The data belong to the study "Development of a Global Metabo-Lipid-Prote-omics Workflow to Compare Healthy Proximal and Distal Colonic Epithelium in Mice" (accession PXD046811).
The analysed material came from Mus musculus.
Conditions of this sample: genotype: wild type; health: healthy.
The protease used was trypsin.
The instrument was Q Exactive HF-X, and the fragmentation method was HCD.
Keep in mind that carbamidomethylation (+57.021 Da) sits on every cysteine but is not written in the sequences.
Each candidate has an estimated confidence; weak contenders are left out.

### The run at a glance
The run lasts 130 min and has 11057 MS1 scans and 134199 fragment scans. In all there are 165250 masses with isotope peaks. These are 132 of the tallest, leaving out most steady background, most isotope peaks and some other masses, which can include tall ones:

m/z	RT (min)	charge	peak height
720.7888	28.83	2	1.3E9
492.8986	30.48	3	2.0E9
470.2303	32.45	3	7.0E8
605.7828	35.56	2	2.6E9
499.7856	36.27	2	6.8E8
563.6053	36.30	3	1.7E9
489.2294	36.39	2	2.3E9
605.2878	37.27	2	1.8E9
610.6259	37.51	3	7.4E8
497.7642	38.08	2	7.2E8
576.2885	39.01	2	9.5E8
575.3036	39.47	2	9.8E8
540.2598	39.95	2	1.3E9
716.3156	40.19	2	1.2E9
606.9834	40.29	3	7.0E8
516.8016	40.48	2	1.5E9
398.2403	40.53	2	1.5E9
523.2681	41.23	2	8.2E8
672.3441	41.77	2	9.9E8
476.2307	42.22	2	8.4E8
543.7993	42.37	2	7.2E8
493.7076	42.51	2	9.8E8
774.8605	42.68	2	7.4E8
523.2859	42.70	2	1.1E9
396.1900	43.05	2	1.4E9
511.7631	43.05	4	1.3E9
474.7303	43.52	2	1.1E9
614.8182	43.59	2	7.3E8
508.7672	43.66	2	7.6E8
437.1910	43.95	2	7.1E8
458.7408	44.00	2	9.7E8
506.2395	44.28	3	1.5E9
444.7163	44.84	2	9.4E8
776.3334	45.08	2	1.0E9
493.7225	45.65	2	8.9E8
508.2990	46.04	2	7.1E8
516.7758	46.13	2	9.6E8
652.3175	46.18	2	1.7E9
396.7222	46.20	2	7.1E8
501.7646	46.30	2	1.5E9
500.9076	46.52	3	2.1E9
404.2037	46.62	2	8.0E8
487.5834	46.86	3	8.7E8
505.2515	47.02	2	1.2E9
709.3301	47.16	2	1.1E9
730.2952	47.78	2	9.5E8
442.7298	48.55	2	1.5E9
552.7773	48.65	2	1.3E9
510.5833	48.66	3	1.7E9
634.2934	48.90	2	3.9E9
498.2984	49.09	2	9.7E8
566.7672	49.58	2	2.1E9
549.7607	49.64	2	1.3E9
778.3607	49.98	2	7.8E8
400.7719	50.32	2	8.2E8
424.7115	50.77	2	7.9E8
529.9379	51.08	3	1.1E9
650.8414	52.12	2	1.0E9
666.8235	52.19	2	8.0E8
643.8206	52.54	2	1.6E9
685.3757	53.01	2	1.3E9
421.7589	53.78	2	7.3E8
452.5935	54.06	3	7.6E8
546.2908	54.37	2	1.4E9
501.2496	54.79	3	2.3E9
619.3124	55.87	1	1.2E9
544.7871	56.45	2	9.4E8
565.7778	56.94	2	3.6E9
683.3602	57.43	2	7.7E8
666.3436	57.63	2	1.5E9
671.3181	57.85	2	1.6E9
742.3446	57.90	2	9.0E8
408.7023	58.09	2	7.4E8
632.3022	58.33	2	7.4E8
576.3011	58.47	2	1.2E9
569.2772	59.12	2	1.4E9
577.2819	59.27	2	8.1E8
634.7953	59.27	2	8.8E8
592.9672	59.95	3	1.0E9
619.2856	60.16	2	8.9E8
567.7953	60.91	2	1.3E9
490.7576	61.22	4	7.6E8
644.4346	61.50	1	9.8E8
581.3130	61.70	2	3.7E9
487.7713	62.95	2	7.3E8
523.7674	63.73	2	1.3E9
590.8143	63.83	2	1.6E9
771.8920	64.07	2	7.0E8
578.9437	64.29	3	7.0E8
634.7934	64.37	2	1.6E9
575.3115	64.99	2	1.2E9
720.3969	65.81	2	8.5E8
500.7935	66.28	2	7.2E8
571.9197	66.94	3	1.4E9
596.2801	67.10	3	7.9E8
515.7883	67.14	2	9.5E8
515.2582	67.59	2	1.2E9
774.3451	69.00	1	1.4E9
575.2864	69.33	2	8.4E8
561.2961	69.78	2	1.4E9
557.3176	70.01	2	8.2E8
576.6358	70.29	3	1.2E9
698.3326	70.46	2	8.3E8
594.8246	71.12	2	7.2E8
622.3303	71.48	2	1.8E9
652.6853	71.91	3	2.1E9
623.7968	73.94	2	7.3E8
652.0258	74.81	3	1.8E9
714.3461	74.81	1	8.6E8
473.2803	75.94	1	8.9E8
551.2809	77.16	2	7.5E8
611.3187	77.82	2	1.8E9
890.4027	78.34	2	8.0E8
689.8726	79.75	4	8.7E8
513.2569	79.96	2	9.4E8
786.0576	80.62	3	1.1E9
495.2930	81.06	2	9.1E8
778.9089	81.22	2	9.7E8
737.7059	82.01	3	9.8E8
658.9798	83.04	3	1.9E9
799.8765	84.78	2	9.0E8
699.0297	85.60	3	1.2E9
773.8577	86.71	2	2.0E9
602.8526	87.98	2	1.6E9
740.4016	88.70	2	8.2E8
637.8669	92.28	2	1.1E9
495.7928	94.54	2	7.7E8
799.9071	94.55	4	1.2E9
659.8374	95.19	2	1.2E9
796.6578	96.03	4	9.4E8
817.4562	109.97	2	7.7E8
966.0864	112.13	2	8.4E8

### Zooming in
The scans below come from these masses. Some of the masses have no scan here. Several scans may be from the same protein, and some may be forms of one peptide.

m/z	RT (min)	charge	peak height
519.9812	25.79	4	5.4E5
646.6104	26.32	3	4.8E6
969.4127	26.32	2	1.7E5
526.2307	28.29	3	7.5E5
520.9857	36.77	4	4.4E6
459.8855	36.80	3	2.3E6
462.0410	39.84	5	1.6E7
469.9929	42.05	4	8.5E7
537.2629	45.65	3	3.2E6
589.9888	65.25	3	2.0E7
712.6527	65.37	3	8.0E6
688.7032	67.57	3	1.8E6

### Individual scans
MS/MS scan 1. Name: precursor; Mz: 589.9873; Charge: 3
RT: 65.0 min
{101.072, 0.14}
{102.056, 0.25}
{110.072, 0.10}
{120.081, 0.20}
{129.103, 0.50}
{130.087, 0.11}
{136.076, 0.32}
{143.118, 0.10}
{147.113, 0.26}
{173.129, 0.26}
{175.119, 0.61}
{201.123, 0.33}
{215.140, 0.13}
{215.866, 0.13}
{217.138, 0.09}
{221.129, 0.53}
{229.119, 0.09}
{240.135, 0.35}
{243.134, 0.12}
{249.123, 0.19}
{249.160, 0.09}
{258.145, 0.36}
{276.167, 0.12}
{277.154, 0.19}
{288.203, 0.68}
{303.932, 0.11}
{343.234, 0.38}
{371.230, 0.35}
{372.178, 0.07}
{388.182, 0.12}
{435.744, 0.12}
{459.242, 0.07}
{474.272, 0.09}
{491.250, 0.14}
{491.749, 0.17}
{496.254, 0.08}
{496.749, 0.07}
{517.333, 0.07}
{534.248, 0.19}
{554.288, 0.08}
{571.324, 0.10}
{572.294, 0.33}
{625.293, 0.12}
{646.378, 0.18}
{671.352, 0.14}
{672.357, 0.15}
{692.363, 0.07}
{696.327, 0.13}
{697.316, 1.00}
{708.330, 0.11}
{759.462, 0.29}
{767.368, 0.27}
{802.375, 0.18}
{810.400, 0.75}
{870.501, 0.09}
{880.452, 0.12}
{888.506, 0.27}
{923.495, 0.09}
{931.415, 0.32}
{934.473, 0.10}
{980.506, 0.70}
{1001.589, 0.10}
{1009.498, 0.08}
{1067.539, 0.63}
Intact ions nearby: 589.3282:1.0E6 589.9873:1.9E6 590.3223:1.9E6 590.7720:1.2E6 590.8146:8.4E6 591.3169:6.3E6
Annotation: 101.07 imm. Q; 102.06 imm. E; 129.10 y1-H2O; 130.09 y1-NH3; 147.11 y1; 240.14 b2; 371.23 y6-H2O(2+); 372.18 internal ELE; 496.25 b4; 517.33 y4; 625.29 b5; 646.38 y5; 696.33 b6; 759.46 y6; 767.37 b7; 870.50 y7-H2O; 880.45 b8; 888.51 y7; 1001.59 y8; 1009.50 b9
Top hit: [Gln->pyro-Glu]-QKQQEAALELEELKK (0.99)
Protein: Caldesmon 1 (Cald1, E9QA15)
Apparently also in the isolation window: ISGLIYEETR/2 at m/z 590.81, with 175.12 y1; 201.12 b2; 258.15 b3; 276.17 y2; 697.32 y5; 810.40 y6; 980.51 y8; 1067.54 y9

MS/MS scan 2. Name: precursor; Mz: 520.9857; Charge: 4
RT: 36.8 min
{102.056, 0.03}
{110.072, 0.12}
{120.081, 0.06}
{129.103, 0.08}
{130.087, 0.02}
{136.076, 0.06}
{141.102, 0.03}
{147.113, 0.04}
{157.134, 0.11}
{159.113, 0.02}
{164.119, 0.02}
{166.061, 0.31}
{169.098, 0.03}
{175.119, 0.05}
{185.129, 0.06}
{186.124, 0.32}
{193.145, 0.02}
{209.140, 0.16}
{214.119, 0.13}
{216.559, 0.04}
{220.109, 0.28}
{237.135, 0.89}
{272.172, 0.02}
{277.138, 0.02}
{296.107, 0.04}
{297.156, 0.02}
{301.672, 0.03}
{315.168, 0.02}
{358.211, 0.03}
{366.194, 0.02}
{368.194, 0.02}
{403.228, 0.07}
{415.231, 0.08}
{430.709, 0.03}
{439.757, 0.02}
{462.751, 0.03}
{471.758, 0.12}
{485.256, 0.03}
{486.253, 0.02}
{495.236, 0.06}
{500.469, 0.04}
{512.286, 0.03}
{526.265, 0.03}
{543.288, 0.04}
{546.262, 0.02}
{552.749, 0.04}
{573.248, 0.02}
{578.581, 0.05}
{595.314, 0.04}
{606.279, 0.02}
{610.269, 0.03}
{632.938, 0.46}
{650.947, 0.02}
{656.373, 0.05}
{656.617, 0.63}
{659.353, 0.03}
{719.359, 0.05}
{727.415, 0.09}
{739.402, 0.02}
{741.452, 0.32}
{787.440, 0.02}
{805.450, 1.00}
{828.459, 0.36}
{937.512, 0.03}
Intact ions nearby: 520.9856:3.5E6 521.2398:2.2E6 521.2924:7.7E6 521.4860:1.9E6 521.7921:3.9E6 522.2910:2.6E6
Annotation: 102.06 imm. E; 136.08 imm. Y; 157.13 a2; 175.12 y1; 185.13 b2; 301.67 y5(2+); 366.19 y6(2+); 495.24 y8(2+); 552.75 y9(2+); 578.58 y14(3+); 610.27 y10(2+); 632.94 y15(3+); 656.62 y16(3+)
Top hit: IAYQRN[Deamidated]DDDEEEAARER (0.75); IAYQ[Deamidated]RNDDDEEEAARER (0.10); IAYQRNDDDEEEAARER isolated at M+1 (0.05)
Protein: Caldesmon 1 (Cald1, E9QA15)

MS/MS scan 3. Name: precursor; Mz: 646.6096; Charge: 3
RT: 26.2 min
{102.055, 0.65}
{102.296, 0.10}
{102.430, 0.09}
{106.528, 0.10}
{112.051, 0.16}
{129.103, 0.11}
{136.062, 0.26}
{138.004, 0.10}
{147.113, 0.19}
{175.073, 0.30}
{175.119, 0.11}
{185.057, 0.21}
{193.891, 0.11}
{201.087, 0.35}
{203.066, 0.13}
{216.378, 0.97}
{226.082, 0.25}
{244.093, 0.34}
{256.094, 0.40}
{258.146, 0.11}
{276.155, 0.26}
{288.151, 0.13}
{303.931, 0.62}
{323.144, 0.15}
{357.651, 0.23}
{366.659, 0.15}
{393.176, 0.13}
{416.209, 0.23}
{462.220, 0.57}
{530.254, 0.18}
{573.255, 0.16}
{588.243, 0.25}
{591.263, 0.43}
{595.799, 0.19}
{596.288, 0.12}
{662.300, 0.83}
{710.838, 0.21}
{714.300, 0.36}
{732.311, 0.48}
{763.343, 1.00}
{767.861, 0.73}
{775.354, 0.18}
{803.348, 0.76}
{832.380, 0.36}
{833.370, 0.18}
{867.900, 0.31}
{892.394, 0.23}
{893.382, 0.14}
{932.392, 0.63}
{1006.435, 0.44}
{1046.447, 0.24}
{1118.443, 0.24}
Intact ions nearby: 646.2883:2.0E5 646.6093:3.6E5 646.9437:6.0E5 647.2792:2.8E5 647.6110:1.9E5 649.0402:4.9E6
Annotation: 102.06 imm. E; 129.10 y1-H2O; 147.11 y1; 175.07 internal DS-CO; 185.06 internal DS-H2O; 201.09 internal AE; 203.07 internal DS; 226.08 internal EN-H2O; 244.09 internal EN; 258.15 y2-H2O; 276.16 y2; 288.15 b2; 323.14 b5(2+); 357.65 b6-H2O(2+); 366.66 b6(2+); 393.18 b7-H2O(2+); 416.21 b3; 462.22 y4; 530.25 b4; 573.26 y5-H2O; 588.24 b10(2+); 591.26 y5; 662.30 y6; 714.30 b6-H2O; 732.31 b6; 763.34 y7; 775.35 a7; 803.35 b7; 892.39 y8; 932.39 b8; 1006.44 y9; 1046.45 b9; 1118.44 y10-NH3
Top hit: RMQNDSAENETAEGEEK (0.99)
Protein: Caldesmon 1 (Cald1, E9QA15)

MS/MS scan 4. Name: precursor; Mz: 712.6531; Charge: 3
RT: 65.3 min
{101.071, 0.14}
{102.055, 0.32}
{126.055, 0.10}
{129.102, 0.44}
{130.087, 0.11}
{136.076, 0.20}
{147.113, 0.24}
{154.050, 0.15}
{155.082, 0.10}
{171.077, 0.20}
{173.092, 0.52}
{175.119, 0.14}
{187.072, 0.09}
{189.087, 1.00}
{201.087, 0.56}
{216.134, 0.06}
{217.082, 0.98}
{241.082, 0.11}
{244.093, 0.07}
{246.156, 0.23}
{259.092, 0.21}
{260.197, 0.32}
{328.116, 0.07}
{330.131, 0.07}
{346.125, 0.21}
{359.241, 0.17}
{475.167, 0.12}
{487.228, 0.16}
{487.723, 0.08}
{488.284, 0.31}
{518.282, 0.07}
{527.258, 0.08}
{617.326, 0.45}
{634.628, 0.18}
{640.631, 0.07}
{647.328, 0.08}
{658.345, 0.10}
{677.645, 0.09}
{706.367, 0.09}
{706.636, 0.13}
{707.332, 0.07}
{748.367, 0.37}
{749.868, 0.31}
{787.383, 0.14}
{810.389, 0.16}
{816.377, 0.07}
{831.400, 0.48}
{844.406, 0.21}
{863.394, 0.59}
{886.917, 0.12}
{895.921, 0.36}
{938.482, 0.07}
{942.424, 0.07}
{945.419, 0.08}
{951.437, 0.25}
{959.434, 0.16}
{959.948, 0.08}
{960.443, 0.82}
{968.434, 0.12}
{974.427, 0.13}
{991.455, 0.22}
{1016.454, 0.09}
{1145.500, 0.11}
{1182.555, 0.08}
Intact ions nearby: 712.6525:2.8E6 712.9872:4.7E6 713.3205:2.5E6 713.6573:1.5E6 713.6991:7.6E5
Annotation: 101.07 imm. Q; 102.06 imm. E; 173.09 a2; 175.12 y1; 201.09 b2; 246.16 y2; 328.12 internal EES-H2O; 330.13 b3; 346.13 internal EES; 359.24 y3; 487.23 y8-H2O(2+); 488.28 y4; 617.33 y5; 658.35 b6; 748.37 y6; 787.38 b7; 844.41 b8; 863.39 y7; 959.43 b9; 968.43 y17(2+); 974.43 y8-NH3; 991.46 y8; 1016.45 b10; 1145.50 b11
Top hit: AEESKIEGDGEQDMEEIAR (0.99)
Protein: Caldesmon 1 (Cald1, E9QA15)

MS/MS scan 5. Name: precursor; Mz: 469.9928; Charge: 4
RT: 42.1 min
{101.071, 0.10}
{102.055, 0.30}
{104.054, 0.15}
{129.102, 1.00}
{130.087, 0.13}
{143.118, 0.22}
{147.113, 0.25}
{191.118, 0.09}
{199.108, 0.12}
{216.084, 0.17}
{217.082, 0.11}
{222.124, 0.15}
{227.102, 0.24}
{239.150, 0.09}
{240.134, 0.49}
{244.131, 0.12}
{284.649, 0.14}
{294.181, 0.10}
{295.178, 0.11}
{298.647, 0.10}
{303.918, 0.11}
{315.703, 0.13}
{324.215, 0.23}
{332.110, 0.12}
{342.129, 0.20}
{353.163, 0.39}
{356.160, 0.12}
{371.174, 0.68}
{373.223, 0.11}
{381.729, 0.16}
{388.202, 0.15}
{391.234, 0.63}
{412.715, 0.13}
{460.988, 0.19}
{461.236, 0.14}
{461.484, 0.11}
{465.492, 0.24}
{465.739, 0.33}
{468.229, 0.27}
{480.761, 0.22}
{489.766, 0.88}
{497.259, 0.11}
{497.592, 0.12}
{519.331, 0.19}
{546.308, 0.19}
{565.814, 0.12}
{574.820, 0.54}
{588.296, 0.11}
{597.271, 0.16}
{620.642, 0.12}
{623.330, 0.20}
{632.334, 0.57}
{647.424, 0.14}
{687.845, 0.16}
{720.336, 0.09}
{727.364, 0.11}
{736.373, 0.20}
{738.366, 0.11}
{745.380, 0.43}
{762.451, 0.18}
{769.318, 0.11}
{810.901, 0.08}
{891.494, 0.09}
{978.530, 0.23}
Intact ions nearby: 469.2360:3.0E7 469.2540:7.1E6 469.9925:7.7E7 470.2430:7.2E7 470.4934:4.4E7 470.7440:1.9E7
Annotation: 101.07 a1; 102.06 imm. E; 104.05 imm. M; 129.10 y1-H2O; 130.09 y1-NH3; 147.11 y1; 199.11 internal PE-CO; 217.08 internal SE; 227.10 internal PE; 239.15 b2-H2O; 240.13 b2-NH3; 244.13 internal DK; 294.18 y2; 298.65 b5-H2O(2+); 315.70 y5-NH3(2+); 324.22 y5(2+); 332.11 internal SED; 342.13 internal PED; 356.16 b6-H2O(2+); 371.17 b3-NH3; 373.22 y3-H2O; 381.73 y6(2+); 388.20 b3; 391.23 y3; 465.49 p-H2O(4+); 465.74 p-NH3(4+); 468.23 b4-NH3; 480.76 y8-H2O(2+); 489.77 y8(2+); 497.26 y13(3+); 497.59 y13(3+) isotope; 519.33 y4; 546.31 y9(2+); 565.81 y10-H2O(2+); 574.82 y10(2+); 597.27 b5-NH3; 623.33 y11-H2O(2+); 632.33 y11(2+); 647.42 y5; 687.85 y12-H2O(2+); 736.37 y13-H2O(2+); 745.38 y13(2+); 762.45 y6; 769.32 b7-NH3; 810.90 y14(2+); 891.49 y7; 978.53 y8
Top hit: QKMPEDGLSEDKKPFK (0.99)
Protein: Caldesmon 1 (Cald1, E9QA15)

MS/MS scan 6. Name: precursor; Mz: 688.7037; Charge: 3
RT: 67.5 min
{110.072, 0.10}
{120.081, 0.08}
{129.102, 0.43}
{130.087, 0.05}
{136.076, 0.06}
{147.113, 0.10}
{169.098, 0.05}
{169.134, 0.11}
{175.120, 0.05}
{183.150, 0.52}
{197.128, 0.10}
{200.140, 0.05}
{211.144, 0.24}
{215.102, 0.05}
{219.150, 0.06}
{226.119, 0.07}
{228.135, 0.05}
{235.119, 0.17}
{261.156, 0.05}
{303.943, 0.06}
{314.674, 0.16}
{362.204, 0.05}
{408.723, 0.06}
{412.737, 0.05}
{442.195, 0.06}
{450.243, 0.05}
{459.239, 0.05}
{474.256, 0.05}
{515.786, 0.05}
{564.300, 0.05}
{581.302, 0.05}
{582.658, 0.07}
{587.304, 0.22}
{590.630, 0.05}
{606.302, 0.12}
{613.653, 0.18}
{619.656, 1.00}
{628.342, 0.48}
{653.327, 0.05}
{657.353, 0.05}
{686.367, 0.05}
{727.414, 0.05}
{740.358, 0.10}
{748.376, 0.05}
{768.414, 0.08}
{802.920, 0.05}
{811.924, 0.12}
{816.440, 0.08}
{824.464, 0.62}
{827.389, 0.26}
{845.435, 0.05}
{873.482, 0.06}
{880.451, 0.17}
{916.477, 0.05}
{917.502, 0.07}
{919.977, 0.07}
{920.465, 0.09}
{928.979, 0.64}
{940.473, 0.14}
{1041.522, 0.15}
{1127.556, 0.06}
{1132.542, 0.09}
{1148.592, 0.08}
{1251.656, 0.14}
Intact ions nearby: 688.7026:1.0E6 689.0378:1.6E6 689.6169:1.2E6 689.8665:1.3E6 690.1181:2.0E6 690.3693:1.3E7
Annotation: 175.12 y1; 314.67 y6(2+); 412.74 y8(2+); 442.20 internal PAASD; 628.34 y6; 686.37 b6; 727.41 y7; 824.46 y8; 1127.56 b11
Top hit: ASKPMK[Carbamyl]PAASDLPVPAEGVR (0.15); [Carbamyl]-ASKPMKPAASDLPVPAEGVR (0.10); anything else (0.75)
Protein: Caldesmon 1 (Cald1, E9QA15), if the peptide is right

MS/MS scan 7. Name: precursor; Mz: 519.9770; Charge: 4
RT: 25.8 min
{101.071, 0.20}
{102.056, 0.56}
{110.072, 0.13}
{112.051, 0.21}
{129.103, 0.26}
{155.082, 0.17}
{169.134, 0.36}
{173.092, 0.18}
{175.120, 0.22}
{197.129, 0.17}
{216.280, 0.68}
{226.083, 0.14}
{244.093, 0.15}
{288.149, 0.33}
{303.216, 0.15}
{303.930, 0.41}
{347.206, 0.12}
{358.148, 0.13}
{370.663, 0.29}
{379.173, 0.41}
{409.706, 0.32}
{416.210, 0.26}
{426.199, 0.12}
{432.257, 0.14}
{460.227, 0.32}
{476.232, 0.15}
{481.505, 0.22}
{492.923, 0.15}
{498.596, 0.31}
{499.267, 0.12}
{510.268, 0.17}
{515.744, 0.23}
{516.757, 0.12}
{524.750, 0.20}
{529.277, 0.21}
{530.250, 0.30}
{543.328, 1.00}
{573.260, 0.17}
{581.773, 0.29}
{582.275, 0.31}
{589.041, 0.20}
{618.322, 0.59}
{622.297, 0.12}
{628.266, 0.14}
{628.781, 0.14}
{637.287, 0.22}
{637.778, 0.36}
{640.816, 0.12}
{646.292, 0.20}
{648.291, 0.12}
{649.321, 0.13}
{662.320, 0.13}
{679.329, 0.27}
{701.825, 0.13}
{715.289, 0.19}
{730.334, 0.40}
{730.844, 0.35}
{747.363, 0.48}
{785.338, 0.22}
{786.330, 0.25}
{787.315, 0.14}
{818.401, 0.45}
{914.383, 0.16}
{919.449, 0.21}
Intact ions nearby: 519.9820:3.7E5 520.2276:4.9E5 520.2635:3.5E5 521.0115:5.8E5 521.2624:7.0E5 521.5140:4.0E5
Annotation: 101.07 imm. Q; 102.06 imm. E; 175.12 y1; 288.15 b2; 303.22 y2; 358.15 b6(2+); 409.71 y7(2+); 416.21 b3; 432.26 y3; 460.23 y8(2+); 515.74 y9-H2O(2+); 524.75 y9(2+); 573.26 y10-NH3(2+); 581.77 y10(2+); 582.28 y10(2+) isotope; 618.32 y5; 637.29 y11-H2O(2+); 637.78 y11-NH3(2+); 646.29 y11(2+); 715.29 b6; 730.33 y6-NH3; 747.36 y6; 786.33 b7; 818.40 y7; 919.45 y8
Top hit: RMQN[Ammonia-loss]DSAENETAEGEEKR (0.45); RMQNDSAEN[Ammonia-loss]ETAEGEEKR (0.10); anything else (0.45)
Protein: Caldesmon 1 (Cald1, E9QA15), if the peptide is right

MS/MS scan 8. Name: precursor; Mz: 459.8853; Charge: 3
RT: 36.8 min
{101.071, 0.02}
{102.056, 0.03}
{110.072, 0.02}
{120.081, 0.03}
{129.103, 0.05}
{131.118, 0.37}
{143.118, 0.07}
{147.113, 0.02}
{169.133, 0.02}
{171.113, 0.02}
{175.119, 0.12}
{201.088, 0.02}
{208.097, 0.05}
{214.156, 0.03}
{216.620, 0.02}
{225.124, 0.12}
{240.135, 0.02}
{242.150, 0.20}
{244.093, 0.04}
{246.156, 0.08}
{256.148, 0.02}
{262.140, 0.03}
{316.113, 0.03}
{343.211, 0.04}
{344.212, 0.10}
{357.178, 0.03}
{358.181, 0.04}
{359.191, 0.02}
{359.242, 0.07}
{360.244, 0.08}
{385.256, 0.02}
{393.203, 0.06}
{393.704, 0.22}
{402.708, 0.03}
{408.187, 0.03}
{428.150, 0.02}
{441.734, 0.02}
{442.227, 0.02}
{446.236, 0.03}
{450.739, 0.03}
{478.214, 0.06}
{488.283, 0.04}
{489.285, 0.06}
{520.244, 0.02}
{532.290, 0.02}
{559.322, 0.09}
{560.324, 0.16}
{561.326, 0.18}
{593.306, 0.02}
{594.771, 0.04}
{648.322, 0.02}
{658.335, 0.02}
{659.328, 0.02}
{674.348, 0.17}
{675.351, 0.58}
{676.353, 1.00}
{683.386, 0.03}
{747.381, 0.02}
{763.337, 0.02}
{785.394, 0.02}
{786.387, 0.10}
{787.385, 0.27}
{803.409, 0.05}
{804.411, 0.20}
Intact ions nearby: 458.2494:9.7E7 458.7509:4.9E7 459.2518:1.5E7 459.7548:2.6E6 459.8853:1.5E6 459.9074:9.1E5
Annotation: 101.07 a1; 102.06 imm. E; 120.08 b2-H2O(2+); 129.10 y1-H2O; 147.11 y1; 240.14 b2-NH3; 262.14 y2; 478.21 y4; 648.32 y6
Top hit: QKMPEDGLSEDK isolated at M+1 (0.75); anything else (0.25)
Protein: Caldesmon 1 (Cald1, E9QA15), if the peptide is right

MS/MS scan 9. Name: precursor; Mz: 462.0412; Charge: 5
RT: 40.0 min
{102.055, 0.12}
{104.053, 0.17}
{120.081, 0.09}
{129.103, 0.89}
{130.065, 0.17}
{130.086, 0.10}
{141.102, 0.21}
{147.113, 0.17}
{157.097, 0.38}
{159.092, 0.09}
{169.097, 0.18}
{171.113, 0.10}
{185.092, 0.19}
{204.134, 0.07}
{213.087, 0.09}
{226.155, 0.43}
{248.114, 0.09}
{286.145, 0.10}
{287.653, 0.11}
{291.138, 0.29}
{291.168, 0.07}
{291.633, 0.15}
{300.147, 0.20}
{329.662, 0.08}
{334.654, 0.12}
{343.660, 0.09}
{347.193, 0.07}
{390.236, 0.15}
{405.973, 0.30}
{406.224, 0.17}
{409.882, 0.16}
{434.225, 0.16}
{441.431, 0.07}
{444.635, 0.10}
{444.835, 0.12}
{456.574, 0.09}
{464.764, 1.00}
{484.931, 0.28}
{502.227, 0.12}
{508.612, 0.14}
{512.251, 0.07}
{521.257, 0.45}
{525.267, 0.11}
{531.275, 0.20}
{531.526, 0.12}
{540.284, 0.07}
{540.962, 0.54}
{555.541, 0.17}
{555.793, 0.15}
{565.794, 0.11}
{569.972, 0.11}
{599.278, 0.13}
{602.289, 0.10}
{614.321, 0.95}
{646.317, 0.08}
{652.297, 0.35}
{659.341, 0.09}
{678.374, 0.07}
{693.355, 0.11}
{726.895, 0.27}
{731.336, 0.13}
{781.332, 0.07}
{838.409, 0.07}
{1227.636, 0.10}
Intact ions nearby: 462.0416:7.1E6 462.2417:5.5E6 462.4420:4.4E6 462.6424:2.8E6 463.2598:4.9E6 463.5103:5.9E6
Annotation: 129.10 y1-H2O; 130.09 y1-NH3; 141.10 internal PA-CO; 147.11 y1; 157.10 a2; 169.10 internal PA; 185.09 b2; 204.13 y2; 213.09 internal PD; 226.16 internal PK; 291.14 b6-H2O(2+); 291.17 y3; 291.63 b6-NH3(2+); 334.65 b7-H2O(2+); 343.66 b7(2+); 390.24 y4; 409.88 y12(3+); 444.64 y22(5+); 444.84 y22(5+) isotope; 464.76 y9(2+); 484.93 y14(3+); 508.61 y15(3+); 512.25 internal PDGNK; 525.27 internal PKPSD; 531.28 b11-H2O(2+); 540.28 b11(2+); 540.96 y16(3+); 565.79 y11(2+); 569.97 y17(3+); 599.28 b6; 614.32 y12(2+); 659.34 y7; 678.37 y13(2+); 726.90 y14(2+); 1227.64 y12
Top hit: SPDGNKSPAPKPSDLRPGDVSGK (0.99)
Protein: Caldesmon 1 (Cald1, E9QA15)

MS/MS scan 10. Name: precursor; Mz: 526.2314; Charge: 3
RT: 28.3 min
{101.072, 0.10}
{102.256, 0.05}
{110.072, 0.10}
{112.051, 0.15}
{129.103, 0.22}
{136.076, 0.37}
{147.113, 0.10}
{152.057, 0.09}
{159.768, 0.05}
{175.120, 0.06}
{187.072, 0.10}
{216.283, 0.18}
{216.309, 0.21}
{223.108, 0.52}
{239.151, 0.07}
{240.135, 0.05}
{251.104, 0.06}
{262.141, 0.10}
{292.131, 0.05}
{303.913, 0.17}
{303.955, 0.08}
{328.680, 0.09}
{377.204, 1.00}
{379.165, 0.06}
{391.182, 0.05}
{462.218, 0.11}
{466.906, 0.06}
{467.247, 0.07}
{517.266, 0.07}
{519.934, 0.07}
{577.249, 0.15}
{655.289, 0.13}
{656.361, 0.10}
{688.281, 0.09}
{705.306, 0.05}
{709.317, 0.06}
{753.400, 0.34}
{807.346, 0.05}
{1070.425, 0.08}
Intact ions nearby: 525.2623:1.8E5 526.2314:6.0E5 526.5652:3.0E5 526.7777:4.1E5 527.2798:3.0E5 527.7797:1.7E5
Annotation: 101.07 imm. Q; 129.10 y1-H2O; 136.08 imm. Y; 147.11 y1; 223.11 a2; 251.10 b2; 262.14 y2; 379.17 b3; 391.18 y3; 462.22 y4; 577.25 y5; 655.29 y11-NH3(2+); 688.28 y6-NH3; 705.31 y6; 709.32 b6; 1070.43 y9
Top hit: SYQKN[Deamidated]SYQDAEDK (0.90)
Protein: Caldesmon 1 (Cald1, E9QA15)

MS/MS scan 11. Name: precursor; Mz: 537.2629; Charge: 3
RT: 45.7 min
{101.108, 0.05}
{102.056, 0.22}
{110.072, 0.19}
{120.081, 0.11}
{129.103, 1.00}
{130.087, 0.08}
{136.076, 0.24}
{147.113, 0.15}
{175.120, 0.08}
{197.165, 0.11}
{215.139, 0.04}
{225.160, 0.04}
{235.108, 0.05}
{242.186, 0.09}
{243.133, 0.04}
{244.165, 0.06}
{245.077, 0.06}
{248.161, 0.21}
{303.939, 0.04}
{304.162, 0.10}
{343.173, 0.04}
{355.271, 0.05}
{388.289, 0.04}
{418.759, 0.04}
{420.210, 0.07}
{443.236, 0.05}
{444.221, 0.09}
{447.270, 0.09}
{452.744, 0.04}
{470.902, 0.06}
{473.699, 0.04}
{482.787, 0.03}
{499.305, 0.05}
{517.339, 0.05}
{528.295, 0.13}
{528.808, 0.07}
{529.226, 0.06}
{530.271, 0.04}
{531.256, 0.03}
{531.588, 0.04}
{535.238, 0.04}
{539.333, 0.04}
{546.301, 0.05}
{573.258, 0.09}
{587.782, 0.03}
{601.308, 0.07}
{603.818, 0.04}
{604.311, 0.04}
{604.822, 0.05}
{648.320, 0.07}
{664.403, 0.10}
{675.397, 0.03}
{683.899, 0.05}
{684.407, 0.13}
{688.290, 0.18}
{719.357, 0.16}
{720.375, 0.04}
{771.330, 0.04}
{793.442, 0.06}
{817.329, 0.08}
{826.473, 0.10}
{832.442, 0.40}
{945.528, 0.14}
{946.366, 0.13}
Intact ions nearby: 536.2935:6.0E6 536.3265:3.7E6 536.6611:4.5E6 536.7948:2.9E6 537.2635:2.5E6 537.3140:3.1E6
Annotation: 101.11 imm. K; 102.06 imm. E; 120.08 imm. F; 129.10 y1-H2O; 130.09 y1-NH3; 147.11 y1; 242.19 y2-H2O; 343.17 b3; 388.29 y3; 444.22 b4; 452.74 y7-H2O(2+); 473.70 b8(2+); 517.34 y4; 531.26 p-H2O(3+); 531.59 p-NH3(3+); 573.26 b5; 664.40 y5; 688.29 b6; 793.44 y6; 817.33 b7; 946.37 b8
Top hit: RGETEN[Deamidated]EEFEKLK (0.99)
Protein: Caldesmon 1 (Cald1, E9QA15)

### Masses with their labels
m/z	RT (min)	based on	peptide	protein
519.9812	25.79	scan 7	RMQN[Ammonia-loss]DSAENETAEGEEKR (only a guess)	Cald1, if the peptide is right
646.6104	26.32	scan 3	RMQNDSAENETAEGEEK	Cald1
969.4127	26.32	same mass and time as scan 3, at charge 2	RMQNDSAENETAEGEEK	Cald1
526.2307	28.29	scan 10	SYQKN[Deamidated]SYQDAEDK	Cald1
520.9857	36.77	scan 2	IAYQRN[Deamidated]DDDEEEAARER (modification uncertain)	Cald1
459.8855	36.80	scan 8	QKMPEDGLSEDK isolated at M+1 (uncertain)	Cald1, if the peptide is right
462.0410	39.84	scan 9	SPDGNKSPAPKPSDLRPGDVSGK	Cald1
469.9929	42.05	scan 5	QKMPEDGLSEDKKPFK	Cald1
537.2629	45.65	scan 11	RGETEN[Deamidated]EEFEKLK	Cald1
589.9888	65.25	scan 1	[Gln->pyro-Glu]-QKQQEAALELEELKK	Cald1
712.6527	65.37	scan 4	AEESKIEGDGEQDMEEIAR	Cald1
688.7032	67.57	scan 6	ASKPMK[Carbamyl]PAASDLPVPAEGVR (only a guess)	Cald1, if the peptide is right

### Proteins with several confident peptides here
- Scans 1, 2, 3, 4, 5, 9, 10 and 11: 8 peptides of Caldesmon 1 (Cald1, E9QA15). These scans cover residues 25-41, 136-152, 171-183, 233-251, 519-546, 596-611 and 728-750 of its 768 residues. Scans 6, 7 and 8 may belong here too.